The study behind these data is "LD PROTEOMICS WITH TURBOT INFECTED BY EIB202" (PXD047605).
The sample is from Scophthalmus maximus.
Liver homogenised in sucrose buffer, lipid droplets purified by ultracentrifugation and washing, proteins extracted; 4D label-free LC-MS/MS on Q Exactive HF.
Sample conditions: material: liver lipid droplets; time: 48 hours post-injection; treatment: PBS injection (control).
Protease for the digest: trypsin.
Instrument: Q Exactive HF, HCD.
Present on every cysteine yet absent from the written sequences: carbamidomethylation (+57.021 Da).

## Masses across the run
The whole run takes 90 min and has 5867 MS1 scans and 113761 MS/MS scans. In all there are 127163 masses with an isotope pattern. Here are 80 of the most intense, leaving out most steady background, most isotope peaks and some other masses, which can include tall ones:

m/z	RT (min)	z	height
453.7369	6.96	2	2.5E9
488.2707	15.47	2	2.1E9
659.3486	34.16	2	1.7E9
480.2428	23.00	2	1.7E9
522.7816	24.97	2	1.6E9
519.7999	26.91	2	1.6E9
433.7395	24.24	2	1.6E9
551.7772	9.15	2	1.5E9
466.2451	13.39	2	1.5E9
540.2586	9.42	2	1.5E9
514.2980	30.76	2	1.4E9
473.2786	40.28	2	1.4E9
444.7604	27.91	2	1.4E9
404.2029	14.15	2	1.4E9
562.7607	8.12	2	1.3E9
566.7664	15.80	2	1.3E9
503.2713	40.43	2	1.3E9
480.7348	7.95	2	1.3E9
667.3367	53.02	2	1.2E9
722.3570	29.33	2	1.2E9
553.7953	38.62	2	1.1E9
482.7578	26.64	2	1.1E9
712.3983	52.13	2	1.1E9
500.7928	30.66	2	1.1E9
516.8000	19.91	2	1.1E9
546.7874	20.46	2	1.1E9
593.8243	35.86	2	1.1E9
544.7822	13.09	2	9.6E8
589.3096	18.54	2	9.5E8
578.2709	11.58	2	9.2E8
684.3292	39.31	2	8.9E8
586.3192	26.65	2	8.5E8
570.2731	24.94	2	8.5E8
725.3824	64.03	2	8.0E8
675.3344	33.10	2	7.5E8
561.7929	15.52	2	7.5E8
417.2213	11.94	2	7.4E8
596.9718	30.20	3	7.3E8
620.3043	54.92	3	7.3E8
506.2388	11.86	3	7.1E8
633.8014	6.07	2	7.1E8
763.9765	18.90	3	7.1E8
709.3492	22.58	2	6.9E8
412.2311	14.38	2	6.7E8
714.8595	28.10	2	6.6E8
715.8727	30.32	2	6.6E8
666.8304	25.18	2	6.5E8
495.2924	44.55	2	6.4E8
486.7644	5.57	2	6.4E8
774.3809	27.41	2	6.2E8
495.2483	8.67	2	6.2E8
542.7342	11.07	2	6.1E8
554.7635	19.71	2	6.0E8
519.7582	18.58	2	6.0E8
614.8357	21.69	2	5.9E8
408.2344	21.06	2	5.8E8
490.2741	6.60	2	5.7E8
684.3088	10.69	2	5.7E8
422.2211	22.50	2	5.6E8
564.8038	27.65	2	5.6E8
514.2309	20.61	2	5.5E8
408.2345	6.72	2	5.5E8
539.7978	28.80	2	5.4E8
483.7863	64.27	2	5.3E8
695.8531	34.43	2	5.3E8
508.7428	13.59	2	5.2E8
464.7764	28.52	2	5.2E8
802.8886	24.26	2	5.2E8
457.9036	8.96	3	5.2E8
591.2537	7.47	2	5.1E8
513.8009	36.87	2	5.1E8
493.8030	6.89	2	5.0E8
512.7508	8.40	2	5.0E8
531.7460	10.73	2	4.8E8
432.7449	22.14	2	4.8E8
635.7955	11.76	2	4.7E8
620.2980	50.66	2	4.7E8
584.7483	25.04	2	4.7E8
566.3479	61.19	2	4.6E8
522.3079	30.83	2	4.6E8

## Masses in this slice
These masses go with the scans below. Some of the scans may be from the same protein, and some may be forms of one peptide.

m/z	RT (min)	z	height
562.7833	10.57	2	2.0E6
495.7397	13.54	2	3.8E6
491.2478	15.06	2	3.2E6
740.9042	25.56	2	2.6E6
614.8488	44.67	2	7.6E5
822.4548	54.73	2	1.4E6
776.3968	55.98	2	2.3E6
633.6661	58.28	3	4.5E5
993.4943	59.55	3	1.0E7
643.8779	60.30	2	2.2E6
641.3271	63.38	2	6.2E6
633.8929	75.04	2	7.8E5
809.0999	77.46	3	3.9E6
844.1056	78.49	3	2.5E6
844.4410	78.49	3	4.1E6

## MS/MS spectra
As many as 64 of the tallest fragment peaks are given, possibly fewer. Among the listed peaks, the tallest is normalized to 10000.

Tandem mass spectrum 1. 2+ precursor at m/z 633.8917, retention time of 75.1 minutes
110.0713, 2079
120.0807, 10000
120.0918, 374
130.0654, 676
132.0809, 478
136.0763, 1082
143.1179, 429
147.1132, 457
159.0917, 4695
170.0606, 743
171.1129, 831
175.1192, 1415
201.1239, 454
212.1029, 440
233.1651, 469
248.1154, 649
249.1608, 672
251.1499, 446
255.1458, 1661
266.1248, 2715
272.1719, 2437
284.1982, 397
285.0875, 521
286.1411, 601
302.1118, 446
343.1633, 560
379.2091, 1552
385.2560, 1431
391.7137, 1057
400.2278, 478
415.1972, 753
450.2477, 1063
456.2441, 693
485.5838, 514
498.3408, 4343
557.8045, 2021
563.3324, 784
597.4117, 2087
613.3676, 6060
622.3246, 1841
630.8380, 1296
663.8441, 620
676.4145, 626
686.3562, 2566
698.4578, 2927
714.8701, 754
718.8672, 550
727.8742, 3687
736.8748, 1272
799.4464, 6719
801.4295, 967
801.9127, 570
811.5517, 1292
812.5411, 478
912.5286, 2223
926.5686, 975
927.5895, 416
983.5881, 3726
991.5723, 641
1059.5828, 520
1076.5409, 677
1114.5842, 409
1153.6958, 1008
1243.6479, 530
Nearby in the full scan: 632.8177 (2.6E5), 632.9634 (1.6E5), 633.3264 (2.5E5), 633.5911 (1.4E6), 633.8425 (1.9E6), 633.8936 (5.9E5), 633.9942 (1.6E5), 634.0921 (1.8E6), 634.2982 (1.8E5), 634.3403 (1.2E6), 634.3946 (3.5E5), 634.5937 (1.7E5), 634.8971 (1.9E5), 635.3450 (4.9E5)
Shortlist: {"LGLGDITPLLVR": "99%"}
From: Transporter associated with antigen processing, subunit type a (tap2a, A0A8D3CDH7)
Matched peaks: 175.1192 (y1) | 597.4117 (y5) | 698.4578 (y6) | 926.5686 (y8) | 983.5881 (y9) | 1153.6958 (y11) | 171.1129 (b2) | 284.1982 (b3) | 456.2441 (b5) | 143.1179 (a2)
Likely interfering peptide: GAHLAIIHTAEEQTFLWDLLPR, 4+, precursor 633.59. Ions: 266.1248 (b3) | 272.1719 (y2) | 379.2091 (b4) | 385.2560 (y3) | 450.2477 (b5) | 498.3408 (y4) | 563.3324 (b6) | 613.3676 (y5) | 676.4145 (b7) | 799.4464 (y6) | 912.5286 (y7) | 1243.6479 (b12)

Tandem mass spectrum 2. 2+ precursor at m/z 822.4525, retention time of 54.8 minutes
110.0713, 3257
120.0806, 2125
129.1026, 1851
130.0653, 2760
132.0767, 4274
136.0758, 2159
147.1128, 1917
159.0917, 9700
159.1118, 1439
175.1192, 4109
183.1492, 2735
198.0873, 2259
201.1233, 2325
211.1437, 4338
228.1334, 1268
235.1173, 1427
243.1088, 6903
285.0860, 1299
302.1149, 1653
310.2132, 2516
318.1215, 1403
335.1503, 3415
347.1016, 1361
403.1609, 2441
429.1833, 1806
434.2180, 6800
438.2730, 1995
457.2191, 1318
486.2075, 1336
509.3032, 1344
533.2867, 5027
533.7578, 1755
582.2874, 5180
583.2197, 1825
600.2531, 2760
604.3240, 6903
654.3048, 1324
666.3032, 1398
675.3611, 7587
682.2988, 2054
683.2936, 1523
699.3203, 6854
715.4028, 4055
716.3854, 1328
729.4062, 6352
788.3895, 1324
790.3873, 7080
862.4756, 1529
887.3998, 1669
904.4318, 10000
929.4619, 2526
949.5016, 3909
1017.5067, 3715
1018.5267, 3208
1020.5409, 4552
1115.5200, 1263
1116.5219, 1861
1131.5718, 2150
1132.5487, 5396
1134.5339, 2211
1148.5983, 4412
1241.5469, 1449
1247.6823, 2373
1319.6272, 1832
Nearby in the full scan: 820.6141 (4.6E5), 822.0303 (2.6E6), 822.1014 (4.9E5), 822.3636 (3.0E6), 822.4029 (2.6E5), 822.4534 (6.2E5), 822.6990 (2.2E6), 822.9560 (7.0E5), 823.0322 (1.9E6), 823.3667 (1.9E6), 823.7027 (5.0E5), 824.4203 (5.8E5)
Shortlist: {"SVPLVQASFPEGALTK": "99%"}
From: Ankyrin-3 (SMAX5B_017461, A0A2U9CPX7)
Matched peaks: 147.1128 (y1) | 715.4028 (y7) | 862.4756 (y8) | 949.5016 (y9) | 1020.5409 (y10) | 1148.5983 (y11) | 729.4062 (y14++) | 129.1026 (y1-H2O) | 1131.5718 (y11-NH3) | 159.1118 (a2) | 120.0806 (imm. F)

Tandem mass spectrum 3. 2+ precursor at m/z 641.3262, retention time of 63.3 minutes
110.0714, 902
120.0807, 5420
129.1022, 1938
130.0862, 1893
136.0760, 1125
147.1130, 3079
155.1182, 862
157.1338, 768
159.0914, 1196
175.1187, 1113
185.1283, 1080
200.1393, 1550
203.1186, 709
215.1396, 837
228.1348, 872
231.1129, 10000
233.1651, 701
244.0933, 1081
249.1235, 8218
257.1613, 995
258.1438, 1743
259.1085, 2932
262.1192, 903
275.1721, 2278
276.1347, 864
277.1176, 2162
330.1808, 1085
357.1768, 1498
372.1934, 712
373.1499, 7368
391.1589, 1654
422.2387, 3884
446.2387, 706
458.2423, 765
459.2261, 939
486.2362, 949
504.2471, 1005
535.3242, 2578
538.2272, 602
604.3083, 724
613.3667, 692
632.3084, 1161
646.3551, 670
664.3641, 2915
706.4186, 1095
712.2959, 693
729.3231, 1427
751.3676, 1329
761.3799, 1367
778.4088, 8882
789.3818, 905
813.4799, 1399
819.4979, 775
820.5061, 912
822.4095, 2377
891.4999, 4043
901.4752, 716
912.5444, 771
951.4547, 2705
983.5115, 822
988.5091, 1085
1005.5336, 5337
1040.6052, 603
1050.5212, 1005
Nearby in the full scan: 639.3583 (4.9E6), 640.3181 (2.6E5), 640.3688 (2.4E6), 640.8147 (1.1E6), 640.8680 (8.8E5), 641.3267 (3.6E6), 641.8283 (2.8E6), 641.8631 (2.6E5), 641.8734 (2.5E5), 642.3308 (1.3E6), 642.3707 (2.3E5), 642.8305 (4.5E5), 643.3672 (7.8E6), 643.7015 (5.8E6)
Shortlist: {"EFNLNELFQK": "99%"}
From: Thioredoxin domain-containing protein (tmx2b, A0A8D3AXE9)
Matched peaks: 147.1130 (y1) | 275.1721 (y2) | 422.2387 (y3) | 535.3242 (y4) | 664.3641 (y5) | 778.4088 (y6) | 891.4999 (y7) | 1005.5336 (y8) | 277.1176 (b2) | 391.1589 (b3) | 504.2471 (b4) | 129.1022 (y1-H2O) | 130.0862 (y1-NH3) | 257.1613 (y2-H2O) | 258.1438 (y2-NH3) | 646.3551 (y5-H2O) | 761.3799 (y6-NH3) | 988.5091 (y8-NH3) | 259.1085 (b2-H2O) | 373.1499 (b3-H2O) | 486.2362 (b4-H2O) | 729.3231 (b6-H2O) | 249.1235 (a2) | 200.1393 (int(NL-CO)) | 228.1348 (int(NL)) | 244.0933 (int(NE)) | 262.1192 (int(FN)) | 276.1347 (int(FQ)) | 357.1768 (int(LNE)) | 120.0807 (imm. F)
Likely interfering peptide: ELGAVSLPDIIR, 2+, precursor 641.87. Ions: 175.1187 (y1) | 613.3667 (y5) | 813.4799 (y7) | 912.5444 (y8) | 1040.6052 (y10)

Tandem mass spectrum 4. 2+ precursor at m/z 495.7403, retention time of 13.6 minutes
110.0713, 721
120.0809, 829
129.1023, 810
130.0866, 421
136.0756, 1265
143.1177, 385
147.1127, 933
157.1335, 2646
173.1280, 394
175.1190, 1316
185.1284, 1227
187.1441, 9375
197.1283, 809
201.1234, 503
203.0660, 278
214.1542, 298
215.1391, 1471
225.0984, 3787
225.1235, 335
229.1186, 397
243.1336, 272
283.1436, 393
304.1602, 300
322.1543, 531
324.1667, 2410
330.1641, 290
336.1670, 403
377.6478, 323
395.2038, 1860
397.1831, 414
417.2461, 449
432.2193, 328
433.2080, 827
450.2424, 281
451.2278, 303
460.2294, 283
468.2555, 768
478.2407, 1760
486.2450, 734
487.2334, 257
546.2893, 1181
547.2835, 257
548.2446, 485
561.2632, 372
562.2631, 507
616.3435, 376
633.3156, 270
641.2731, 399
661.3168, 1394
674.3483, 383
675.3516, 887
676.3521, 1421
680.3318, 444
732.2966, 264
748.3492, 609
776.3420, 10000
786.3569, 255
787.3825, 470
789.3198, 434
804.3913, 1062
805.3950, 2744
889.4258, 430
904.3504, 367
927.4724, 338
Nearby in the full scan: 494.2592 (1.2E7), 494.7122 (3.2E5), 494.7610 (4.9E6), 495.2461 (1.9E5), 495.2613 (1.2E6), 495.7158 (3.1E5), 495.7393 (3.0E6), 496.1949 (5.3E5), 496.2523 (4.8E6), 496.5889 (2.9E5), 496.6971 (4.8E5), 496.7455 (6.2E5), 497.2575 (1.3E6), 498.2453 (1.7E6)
Shortlist: {"TIDDELER": "99%"}
From: Thioredoxin domain-containing protein (tmx2b, A0A8D3AXE9)
Matched peaks: 175.1190 (y1) | 304.1602 (y2) | 417.2461 (y3) | 546.2893 (y4) | 661.3168 (y5) | 776.3420 (y6) | 889.4258 (y7) | 215.1391 (b2) | 330.1641 (b3) | 322.1543 (y5-H2O++) | 197.1283 (b2-H2O) | 187.1441 (a2) | 201.1234 (int(ID-CO)) | 225.1235 (int(EL-H2O)) | 229.1186 (int(ID)) | 243.1336 (int(EL))

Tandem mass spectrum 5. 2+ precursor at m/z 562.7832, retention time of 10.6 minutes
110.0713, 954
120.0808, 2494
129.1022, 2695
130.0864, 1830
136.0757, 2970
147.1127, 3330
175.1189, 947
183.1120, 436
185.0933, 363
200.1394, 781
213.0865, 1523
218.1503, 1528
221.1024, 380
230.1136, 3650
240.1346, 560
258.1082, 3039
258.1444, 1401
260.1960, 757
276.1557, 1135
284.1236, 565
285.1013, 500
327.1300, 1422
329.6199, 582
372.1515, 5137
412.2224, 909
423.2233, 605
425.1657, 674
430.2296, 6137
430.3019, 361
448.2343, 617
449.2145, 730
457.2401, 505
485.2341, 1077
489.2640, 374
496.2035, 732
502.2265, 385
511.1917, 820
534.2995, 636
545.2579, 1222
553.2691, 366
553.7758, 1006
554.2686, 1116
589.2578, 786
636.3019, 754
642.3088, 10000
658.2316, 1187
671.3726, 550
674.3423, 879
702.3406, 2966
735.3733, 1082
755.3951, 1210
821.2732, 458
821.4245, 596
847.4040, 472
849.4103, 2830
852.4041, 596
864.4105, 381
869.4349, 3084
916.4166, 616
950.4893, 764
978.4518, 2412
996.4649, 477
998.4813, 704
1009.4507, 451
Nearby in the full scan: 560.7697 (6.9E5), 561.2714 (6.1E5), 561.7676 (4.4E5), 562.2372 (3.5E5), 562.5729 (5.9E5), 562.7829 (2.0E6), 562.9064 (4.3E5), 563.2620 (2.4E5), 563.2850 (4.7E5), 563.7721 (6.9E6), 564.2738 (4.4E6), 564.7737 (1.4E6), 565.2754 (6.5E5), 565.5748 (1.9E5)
Shortlist: unassigned

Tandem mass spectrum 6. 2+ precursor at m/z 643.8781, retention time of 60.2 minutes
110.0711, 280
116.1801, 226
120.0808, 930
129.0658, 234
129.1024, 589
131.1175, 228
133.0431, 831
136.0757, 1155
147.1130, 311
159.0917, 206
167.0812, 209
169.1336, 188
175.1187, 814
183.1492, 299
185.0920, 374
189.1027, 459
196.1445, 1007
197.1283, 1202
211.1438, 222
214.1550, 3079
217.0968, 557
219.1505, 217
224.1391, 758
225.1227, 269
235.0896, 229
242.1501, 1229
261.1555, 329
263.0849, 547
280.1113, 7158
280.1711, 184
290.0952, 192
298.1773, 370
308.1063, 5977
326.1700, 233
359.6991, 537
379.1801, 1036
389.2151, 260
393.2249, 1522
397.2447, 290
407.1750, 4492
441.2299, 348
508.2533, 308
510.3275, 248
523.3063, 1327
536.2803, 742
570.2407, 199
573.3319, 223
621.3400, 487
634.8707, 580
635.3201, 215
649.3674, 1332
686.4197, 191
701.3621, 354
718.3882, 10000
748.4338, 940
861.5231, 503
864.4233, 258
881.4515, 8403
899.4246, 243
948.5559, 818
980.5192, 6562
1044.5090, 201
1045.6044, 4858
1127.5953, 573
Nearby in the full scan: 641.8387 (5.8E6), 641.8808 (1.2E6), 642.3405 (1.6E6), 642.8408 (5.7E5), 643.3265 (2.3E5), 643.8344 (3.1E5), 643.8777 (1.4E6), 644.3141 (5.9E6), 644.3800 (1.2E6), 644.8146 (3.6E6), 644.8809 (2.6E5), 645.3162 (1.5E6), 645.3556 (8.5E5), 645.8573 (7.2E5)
Shortlist: {"QLPSLVLFQGGK": "99%"}
From: Thioredoxin domain-containing protein (tmx2b, A0A8D3AXE9)
Matched peaks: 147.1130 (y1) | 261.1555 (y3) | 389.2151 (y4) | 536.2803 (y5) | 649.3674 (y6) | 748.4338 (y7) | 861.5231 (y8) | 948.5559 (y9) | 1045.6044 (y10) | 523.3063 (y10++) | 242.1501 (b2) | 129.1024 (y1-H2O) | 224.1391 (b2-H2O) | 225.1227 (b2-NH3) | 214.1550 (a2) | 634.8707 (precursor-H2O++) | 298.1773 (int(LPS)) | 397.2447 (int(PSLV)) | 510.3275 (int(PSLVL)) | 120.0808 (imm. F)

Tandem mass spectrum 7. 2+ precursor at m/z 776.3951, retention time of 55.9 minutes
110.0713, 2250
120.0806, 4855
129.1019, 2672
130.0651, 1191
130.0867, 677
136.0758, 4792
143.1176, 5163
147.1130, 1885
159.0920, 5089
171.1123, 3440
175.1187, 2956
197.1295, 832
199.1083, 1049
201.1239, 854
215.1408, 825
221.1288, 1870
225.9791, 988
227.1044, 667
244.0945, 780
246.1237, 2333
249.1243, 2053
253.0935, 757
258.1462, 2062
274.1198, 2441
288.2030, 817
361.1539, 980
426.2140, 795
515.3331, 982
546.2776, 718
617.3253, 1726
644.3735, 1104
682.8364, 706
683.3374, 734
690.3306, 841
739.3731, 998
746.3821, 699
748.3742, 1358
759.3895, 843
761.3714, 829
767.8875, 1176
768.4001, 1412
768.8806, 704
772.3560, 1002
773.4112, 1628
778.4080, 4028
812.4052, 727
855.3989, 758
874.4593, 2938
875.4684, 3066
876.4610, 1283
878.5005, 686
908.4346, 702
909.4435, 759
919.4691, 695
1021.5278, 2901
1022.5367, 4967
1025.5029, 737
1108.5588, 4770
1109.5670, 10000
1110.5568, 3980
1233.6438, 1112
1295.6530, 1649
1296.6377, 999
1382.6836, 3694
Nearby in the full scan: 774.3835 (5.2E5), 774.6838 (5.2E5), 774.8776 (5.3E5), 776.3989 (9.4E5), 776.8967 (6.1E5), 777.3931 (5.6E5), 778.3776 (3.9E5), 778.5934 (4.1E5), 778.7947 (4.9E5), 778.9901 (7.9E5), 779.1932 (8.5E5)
Shortlist: {"AVSWSFTEENIIR": "99%"}
From: Thioredoxin domain-containing protein (tmx2b, A0A8D3AXE9)
Matched peaks: 175.1187 (y1) | 288.2030 (y2) | 515.3331 (y4) | 644.3735 (y5) | 773.4112 (y6) | 874.4593 (y7) | 1021.5278 (y8) | 1108.5588 (y9) | 171.1123 (b2) | 258.1462 (b3) | 546.2776 (y9-NH3++) | 426.2140 (b4-H2O) | 143.1176 (a2) | 767.8875 (precursor-NH3++) | 120.0806 (imm. F) | 159.0920 (imm. W) | 875.4684 (y7 M+1)

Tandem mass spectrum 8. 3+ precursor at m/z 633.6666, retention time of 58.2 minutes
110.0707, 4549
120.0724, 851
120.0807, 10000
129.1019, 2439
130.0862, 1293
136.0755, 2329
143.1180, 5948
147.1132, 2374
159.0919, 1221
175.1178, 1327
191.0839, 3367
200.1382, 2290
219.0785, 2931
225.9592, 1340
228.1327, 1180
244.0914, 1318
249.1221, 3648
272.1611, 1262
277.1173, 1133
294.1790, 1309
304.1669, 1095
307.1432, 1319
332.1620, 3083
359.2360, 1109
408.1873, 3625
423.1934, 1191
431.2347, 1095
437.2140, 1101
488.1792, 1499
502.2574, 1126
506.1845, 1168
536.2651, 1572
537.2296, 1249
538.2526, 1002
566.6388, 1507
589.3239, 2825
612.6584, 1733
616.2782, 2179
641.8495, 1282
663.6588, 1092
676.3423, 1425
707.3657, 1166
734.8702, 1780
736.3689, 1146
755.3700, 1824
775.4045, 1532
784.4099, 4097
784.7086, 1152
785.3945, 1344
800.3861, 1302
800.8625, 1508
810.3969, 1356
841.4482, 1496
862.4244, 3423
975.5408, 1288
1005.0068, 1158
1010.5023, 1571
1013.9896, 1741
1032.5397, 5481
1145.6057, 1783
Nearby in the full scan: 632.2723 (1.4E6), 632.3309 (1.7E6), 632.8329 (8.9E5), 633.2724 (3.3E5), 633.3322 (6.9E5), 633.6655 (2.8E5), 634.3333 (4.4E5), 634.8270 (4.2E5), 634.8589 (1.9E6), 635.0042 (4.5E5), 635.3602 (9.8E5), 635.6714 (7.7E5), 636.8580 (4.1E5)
Shortlist: {"M[+15.9949]AIVADHLGLSWTELAR": "99%"}
From: Ankyrin-3 (SMAX5B_017461, A0A2U9CPX7)
Matched peaks: 175.1178 (y1) | 359.2360 (y3) | 589.3239 (y5) | 775.4045 (y6) | 862.4244 (y7) | 1032.5397 (y9) | 1145.6057 (y10) | 641.8495 (y11++) | 734.8702 (y13++) | 784.4099 (y14++) | 219.0785 (b2) | 332.1620 (b3) | 431.2347 (b4) | 502.2574 (b5) | 191.0839 (a2) | 304.1669 (a3) | 423.1934 (int(VADH)) | 437.2140 (int(ADHL)) | 110.0707 (imm. H) | 159.0919 (imm. W)

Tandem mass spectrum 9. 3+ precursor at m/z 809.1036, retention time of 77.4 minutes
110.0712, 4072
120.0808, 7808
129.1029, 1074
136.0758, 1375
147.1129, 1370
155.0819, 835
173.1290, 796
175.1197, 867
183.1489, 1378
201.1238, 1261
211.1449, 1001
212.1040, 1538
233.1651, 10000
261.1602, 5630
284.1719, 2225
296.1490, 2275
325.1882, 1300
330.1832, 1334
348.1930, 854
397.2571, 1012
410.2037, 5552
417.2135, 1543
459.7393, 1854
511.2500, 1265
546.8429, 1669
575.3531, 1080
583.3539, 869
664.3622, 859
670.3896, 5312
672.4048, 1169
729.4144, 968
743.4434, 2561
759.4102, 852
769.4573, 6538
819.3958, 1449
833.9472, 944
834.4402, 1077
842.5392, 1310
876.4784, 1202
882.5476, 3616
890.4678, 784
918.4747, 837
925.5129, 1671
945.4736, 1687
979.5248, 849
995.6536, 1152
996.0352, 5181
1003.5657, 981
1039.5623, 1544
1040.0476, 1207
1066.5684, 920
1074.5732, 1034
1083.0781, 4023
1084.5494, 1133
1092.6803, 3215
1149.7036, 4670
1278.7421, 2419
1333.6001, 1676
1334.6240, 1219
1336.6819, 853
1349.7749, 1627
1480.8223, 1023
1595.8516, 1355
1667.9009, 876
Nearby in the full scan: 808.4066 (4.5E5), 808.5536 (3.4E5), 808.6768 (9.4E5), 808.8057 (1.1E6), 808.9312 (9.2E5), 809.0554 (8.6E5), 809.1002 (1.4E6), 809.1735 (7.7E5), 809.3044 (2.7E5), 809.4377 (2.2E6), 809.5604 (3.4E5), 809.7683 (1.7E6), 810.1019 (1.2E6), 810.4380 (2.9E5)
Shortlist: {"LFSSPNLADMAEGPLLVSSVIHK": "90%"}
From: Serpin domain-containing protein (serpinf2b, A0A8D3CF27)
Matched peaks: 147.1129 (y1) | 284.1719 (y2) | 397.2571 (y3) | 583.3539 (y5) | 670.3896 (y6) | 769.4573 (y7) | 882.5476 (y8) | 1092.6803 (y10) | 546.8429 (y10++) | 1149.7036 (y11) | 575.3531 (y11++) | 1278.7421 (y12) | 1349.7749 (y13) | 1480.8223 (y14) | 1595.8516 (y15) | 833.9472 (y16++) | 996.0352 (y19++) | 1039.5623 (y20++) | 1083.0781 (y21++) | 261.1602 (b2) | 348.1930 (b3) | 759.4102 (b7) | 945.4736 (b9) | 1333.6001 (b13) | 129.1029 (y1-H2O) | 330.1832 (b3-H2O) | 417.2135 (b4-H2O) | 233.1651 (a2) | 155.0819 (int(GP)) | 183.1489 (int(PL-CO)) | 211.1449 (int(PL)) | 212.1040 (int(PN)) | 325.1882 (int(PNL)) | 511.2500 (int(PNLAD)) | 110.0712 (imm. H) | 120.0808 (imm. F)

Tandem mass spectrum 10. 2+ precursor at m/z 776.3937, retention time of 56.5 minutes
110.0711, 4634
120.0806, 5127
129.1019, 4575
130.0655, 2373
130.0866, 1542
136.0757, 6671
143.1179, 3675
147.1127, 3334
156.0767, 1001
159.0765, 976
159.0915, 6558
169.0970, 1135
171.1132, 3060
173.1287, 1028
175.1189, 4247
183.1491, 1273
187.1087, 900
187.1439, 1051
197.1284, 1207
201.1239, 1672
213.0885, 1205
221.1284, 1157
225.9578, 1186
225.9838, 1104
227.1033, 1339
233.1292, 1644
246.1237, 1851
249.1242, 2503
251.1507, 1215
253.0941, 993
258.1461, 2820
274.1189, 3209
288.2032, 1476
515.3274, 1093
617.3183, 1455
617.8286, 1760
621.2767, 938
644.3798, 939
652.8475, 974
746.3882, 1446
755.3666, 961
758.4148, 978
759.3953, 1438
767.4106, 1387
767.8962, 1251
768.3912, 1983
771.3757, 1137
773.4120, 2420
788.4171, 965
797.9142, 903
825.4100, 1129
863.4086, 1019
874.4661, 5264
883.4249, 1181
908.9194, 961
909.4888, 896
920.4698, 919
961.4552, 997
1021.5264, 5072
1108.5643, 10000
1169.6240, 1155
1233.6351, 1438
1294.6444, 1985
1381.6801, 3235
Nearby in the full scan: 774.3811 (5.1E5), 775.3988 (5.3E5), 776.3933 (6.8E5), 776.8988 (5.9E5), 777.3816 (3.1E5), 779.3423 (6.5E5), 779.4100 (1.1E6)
Same precursor as scan 7. Shared peaks include that scan's y1, y2, y4, y5, y6, y7, y8 and y9.
Shortlist: {"AVSWSFTEENIIR": "99%"}
From: Thioredoxin domain-containing protein (tmx2b, A0A8D3AXE9)
Matched peaks: 175.1189 (y1) | 288.2032 (y2) | 515.3274 (y4) | 644.3798 (y5) | 773.4120 (y6) | 874.4661 (y7) | 1021.5264 (y8) | 1108.5643 (y9) | 1294.6444 (y10) | 1381.6801 (y11) | 171.1132 (b2) | 258.1461 (b3) | 143.1179 (a2) | 169.0970 (int(VS-H2O)) | 187.1087 (int(VS)) | 221.1284 (int(FT-CO)) | 246.1237 (int(SW-CO)) | 249.1242 (int(FT)) | 274.1189 (int(SW)) | 120.0806 (imm. F) | 159.0915 (imm. W)

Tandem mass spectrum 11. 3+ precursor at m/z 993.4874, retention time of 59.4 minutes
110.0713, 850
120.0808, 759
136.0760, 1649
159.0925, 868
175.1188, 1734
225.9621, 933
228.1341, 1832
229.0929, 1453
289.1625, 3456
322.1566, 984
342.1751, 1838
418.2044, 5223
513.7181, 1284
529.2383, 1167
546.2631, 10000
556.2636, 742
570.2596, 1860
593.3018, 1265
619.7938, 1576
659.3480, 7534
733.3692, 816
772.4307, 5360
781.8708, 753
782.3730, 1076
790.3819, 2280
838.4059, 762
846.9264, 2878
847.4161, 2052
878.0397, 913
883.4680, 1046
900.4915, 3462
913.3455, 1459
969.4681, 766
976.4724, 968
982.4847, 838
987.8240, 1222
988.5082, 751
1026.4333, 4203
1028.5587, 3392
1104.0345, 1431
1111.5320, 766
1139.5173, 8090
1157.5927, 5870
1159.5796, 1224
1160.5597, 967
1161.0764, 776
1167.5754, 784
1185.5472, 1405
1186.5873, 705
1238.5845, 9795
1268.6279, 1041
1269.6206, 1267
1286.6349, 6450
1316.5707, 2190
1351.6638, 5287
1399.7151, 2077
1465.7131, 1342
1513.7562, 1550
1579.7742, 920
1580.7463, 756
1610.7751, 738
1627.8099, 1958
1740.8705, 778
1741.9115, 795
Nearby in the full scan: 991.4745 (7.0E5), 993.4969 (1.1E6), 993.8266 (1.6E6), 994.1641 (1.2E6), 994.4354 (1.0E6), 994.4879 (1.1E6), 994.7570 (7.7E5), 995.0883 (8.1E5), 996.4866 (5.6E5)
Shortlist: unknown

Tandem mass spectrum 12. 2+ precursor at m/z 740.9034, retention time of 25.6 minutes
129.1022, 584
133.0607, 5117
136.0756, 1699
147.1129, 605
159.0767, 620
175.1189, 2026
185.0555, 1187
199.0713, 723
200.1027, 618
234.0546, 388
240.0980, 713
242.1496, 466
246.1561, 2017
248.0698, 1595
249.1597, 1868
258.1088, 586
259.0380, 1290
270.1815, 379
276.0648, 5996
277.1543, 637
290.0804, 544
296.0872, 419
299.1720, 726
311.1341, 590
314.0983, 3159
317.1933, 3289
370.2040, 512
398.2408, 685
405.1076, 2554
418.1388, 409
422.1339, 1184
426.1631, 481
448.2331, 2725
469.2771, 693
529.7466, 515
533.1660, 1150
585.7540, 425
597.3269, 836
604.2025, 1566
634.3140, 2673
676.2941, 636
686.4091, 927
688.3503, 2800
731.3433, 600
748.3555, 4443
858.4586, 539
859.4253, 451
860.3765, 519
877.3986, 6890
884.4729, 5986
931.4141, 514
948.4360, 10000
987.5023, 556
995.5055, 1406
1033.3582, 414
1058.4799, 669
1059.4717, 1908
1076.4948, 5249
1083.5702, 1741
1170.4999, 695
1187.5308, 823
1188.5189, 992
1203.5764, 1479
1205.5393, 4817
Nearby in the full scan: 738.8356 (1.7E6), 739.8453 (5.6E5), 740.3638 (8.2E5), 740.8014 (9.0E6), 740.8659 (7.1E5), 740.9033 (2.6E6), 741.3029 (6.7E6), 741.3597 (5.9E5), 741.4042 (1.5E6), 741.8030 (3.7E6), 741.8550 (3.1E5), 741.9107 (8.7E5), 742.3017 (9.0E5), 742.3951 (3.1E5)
Shortlist: {"VGLQAQPVPDETVK": "90%"}
From: Ankyrin-3 (SMAX5B_017461, A0A2U9CPX7)
Matched peaks: 147.1129 (y1) | 688.3503 (y6) | 884.4729 (y8) | 1083.5702 (y10) | 270.1815 (b3) | 398.2408 (b4) | 469.2771 (b5) | 995.5055 (y9-NH3) | 129.1022 (a2)
Likely interfering peptide: DCEQAENWMAAR, 2+, precursor 740.80. Ions: 175.1189 (y1) | 246.1561 (y2) | 276.0648 (b2) | 317.1933 (y3) | 405.1076 (b3) | 448.2331 (y4) | 533.1660 (b4) | 604.2025 (b5) | 634.3140 (y5) | 748.3555 (y6) | 877.3986 (y7) | 948.4360 (y8) | 1076.4948 (y9) | 1205.5393 (y10)

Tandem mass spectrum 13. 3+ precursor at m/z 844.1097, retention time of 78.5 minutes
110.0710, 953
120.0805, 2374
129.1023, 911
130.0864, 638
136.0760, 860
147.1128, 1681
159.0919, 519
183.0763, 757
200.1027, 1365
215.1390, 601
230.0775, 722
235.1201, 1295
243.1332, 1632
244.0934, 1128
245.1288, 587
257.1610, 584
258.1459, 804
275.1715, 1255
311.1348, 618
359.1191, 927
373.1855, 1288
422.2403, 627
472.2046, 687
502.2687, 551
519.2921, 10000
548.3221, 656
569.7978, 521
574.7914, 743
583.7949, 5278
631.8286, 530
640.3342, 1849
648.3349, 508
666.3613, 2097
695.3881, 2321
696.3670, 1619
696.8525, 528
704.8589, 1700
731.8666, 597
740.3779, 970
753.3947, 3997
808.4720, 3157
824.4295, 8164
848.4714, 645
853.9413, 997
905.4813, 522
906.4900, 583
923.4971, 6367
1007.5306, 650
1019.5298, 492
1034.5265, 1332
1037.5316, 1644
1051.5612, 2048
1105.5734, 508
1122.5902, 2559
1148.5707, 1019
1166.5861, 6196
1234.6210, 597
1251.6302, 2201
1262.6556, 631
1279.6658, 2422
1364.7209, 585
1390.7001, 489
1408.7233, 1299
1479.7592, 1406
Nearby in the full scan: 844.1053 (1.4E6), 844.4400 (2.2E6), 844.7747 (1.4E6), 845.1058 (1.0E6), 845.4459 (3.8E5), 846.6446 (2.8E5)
Shortlist: {"HPLSLFIDNELEAQVASFPFQK": "90%"}
From: Serpin domain-containing protein (serpinf2b, A0A8D3CF27)
Matched peaks: 147.1128 (y1) | 275.1715 (y2) | 422.2403 (y3) | 519.2921 (y4) | 666.3613 (y5) | 753.3947 (y6) | 824.4295 (y7) | 1051.5612 (y9) | 1122.5902 (y10) | 1251.6302 (y11) | 1364.7209 (y12) | 235.1201 (b2) | 548.3221 (b5) | 695.3881 (b6) | 808.4720 (b7) | 923.4971 (b8) | 1037.5316 (b9) | 1166.5861 (b10) | 583.7949 (b10++) | 1279.6658 (b11) | 640.3342 (b11++) | 1408.7233 (b12) | 704.8589 (b12++) | 1479.7592 (b13) | 740.3779 (b13++) | 853.9413 (b15++) | 129.1023 (y1-H2O) | 130.0864 (y1-NH3) | 257.1610 (y2-H2O) | 258.1459 (y2-NH3) | 502.2687 (y4-NH3) | 1034.5265 (y9-NH3) | 1105.5734 (y10-NH3) | 1234.6210 (y11-NH3) | 905.4813 (b8-H2O) | 1019.5298 (b9-H2O) | 1148.5707 (b10-H2O) | 574.7914 (b10-H2O++) | 631.8286 (b11-NH3++) | 1390.7001 (b12-H2O) | 731.8666 (b13-NH3++) | 200.1027 (int(AQ)) | 215.1390 (int(EL-CO)) | 230.0775 (int(DN)) | 243.1332 (int(EL)) | 244.0934 (int(NE)) | 245.1288 (int(FP)) | 359.1191 (int(DNE)) | 373.1855 (int(PFQ)) | 472.2046 (int(IDNE)) | 110.0710 (imm. H) | 120.0805 (imm. F) | 906.4900 (b8-H2O M+1)

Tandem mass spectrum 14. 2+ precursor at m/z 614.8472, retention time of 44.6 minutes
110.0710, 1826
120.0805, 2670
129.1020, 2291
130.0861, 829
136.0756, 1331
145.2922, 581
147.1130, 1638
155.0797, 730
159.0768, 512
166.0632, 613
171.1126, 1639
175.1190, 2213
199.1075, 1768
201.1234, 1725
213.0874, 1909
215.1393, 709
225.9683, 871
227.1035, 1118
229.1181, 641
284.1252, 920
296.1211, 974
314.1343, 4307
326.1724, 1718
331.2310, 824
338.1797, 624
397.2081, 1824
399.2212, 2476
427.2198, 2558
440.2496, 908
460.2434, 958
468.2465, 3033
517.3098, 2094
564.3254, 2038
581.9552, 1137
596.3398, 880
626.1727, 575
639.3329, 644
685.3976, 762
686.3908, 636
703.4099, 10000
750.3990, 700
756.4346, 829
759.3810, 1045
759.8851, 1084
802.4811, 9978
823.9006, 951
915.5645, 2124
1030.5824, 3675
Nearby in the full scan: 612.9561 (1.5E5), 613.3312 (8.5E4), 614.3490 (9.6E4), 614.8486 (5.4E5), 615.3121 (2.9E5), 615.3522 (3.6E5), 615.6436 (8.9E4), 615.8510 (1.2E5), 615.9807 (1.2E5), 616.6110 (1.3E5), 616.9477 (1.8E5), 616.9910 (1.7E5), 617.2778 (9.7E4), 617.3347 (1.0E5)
Shortlist: {"TPDIVSVSALAR": "99%"}
From: Ig 2 domain containing protein isoform 2 (SMAX5B_020786, A0A2U9CR91)
Matched peaks: 175.1190 (y1) | 517.3098 (y5) | 703.4099 (y7) | 802.4811 (y8) | 915.5645 (y9) | 1030.5824 (y10) | 564.3254 (y11++) | 199.1075 (b2) | 314.1343 (b3) | 427.2198 (b4) | 685.3976 (y7-H2O) | 686.3908 (y7-NH3) | 296.1211 (b3-H2O) | 171.1126 (a2) | 399.2212 (a4) | 159.0768 (int(SA)) | 201.1234 (int(DI-CO)) | 213.0874 (int(PD)) | 229.1181 (int(DI)) | 326.1724 (int(PDI))

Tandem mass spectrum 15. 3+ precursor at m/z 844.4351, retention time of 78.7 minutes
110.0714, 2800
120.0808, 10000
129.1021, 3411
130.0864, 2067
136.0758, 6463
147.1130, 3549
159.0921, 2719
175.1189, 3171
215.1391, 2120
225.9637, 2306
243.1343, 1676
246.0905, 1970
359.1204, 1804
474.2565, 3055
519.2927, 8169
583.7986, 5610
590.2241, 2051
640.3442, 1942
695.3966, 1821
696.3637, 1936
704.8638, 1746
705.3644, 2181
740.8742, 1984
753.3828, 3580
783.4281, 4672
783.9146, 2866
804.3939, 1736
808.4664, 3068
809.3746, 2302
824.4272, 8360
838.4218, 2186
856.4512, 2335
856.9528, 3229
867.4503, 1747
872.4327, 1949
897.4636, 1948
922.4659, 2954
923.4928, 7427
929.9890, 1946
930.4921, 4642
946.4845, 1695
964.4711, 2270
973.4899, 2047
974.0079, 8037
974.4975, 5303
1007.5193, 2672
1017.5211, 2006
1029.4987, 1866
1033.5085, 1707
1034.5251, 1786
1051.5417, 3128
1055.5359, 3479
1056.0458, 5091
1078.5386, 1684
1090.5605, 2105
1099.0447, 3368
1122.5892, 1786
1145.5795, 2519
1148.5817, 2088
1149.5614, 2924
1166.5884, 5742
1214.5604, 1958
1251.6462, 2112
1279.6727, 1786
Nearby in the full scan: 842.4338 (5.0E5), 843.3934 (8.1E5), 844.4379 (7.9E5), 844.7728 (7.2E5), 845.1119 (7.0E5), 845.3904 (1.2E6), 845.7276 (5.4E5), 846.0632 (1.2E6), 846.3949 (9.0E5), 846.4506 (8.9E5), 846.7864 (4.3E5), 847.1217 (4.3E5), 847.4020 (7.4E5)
Shortlist: {"HPLSLFIDNELEAQVASFPFQK selected as M+1": "99%"}
From: Serpin domain-containing protein (serpinf2b, A0A8D3CF27)
Matched peaks: 147.1130 (y1) | 519.2927 (y4) | 753.3828 (y6) | 824.4272 (y7) | 1051.5417 (y9) | 1122.5892 (y10) | 1251.6462 (y11) | 1148.5817 (y20++) | 695.3966 (b6) | 808.4664 (b7) | 923.4928 (b8) | 1166.5884 (b10) | 583.7986 (b10++) | 1279.6727 (b11) | 640.3442 (b11++) | 704.8638 (b12++) | 804.3939 (b14++) | 129.1021 (y1-H2O) | 130.0864 (y1-NH3) | 1034.5251 (y9-NH3) | 1149.5614 (b10-NH3) | 838.4218 (precursor-NH3+++) | 215.1391 (int(EL-CO)) | 243.1343 (int(EL)) | 359.1204 (int(DNE)) | 110.0714 (imm. H) | 120.0808 (imm. F) | 705.3644 (b12++ M+1)

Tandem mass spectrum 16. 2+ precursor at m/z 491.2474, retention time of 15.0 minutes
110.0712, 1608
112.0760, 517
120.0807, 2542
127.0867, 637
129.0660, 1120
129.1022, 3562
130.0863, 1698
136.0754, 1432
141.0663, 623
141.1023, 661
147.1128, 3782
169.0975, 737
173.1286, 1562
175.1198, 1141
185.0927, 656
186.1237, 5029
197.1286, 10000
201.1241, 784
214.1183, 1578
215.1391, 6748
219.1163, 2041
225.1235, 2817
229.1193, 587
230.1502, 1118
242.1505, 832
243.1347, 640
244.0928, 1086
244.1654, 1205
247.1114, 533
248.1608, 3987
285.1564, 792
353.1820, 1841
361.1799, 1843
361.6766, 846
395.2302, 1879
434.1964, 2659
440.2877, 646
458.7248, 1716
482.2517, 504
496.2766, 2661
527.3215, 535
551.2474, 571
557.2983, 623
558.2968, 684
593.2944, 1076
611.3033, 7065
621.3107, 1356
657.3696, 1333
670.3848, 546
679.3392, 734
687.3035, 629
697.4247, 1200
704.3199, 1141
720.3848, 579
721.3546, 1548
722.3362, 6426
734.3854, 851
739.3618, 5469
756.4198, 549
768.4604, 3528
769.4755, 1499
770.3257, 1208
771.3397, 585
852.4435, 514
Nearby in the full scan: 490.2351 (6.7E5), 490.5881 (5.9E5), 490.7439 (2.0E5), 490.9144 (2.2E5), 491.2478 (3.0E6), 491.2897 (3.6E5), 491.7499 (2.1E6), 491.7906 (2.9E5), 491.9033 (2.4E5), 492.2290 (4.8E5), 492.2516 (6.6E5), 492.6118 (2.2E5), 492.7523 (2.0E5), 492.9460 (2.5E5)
Shortlist: {"ELQDTFTK": "99%"}
From: Serpin domain-containing protein (serpinf2b, A0A8D3CF27)
Matched peaks: 147.1128 (y1) | 248.1608 (y2) | 395.2302 (y3) | 496.2766 (y4) | 611.3033 (y5) | 739.3618 (y6) | 852.4435 (y7) | 243.1347 (b2) | 129.1022 (y1-H2O) | 130.0863 (y1-NH3) | 230.1502 (y2-H2O) | 593.2944 (y5-H2O) | 721.3546 (y6-H2O) | 722.3362 (y6-NH3) | 361.1799 (y6-H2O++) | 225.1235 (b2-H2O) | 353.1820 (b3-H2O) | 215.1391 (a2) | 242.1505 (int(LQ)) | 244.0928 (int(QD)) | 120.0807 (imm. F)
Likely interfering peptide: NVAAVSPVPK, 2+, precursor 491.29. Ions: 214.1183 (b2) | 244.1654 (y2) | 285.1564 (b3) | 440.2877 (y4) | 527.3215 (y5) | 697.4247 (y7) | 768.4604 (y8)

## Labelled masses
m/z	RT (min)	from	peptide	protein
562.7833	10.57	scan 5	unlabelled	-
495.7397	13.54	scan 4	TIDDELER	tmx2b
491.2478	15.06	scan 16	ELQDTFTK	serpinf2b
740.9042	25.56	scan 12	VGLQAQPVPDETVK	Ankyrin-3 (A0A2U9CPX7)
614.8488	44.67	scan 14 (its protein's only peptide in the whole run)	TPDIVSVSALAR	Ig 2 domain containing protein isoform 2 (A0A2U9CR91) (rests on one peptide)
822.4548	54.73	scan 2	SVPLVQASFPEGALTK	Ankyrin-3 (A0A2U9CPX7)
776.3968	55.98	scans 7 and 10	AVSWSFTEENIIR	tmx2b
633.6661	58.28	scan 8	M[+15.9949]AIVADHLGLSWTELAR	Ankyrin-3 (A0A2U9CPX7)
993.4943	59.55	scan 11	unlabelled	-
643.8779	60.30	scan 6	QLPSLVLFQGGK	tmx2b
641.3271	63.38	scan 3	EFNLNELFQK	tmx2b
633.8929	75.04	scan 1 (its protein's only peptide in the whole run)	LGLGDITPLLVR	tap2a (rests on one peptide)
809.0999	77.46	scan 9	LFSSPNLADMAEGPLLVSSVIHK	serpinf2b
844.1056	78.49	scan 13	HPLSLFIDNELEAQVASFPFQK	serpinf2b
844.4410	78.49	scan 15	HPLSLFIDNELEAQVASFPFQK selected as M+1	serpinf2b

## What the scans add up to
- Scans 2, 8 and 12: 3 peptides of Ankyrin-3 (SMAX5B_017461, A0A2U9CPX7). These scans cover residues 1111-1126, 1130-1143 and 3969-3985 of its 4491 residues.
- Scans 3, 4, 6, 7 and 10: 4 peptides of Thioredoxin domain-containing protein (tmx2b, A0A8D3AXE9). These scans cover residues 145-152, 216-227 and 241-263 of its 320 residues.
- Scans 9, 13, 15 and 16: 3 peptides of Serpin domain-containing protein (serpinf2b, A0A8D3CF27). These scans cover residues 289-310, 362-369 and 375-397 of its 487 residues.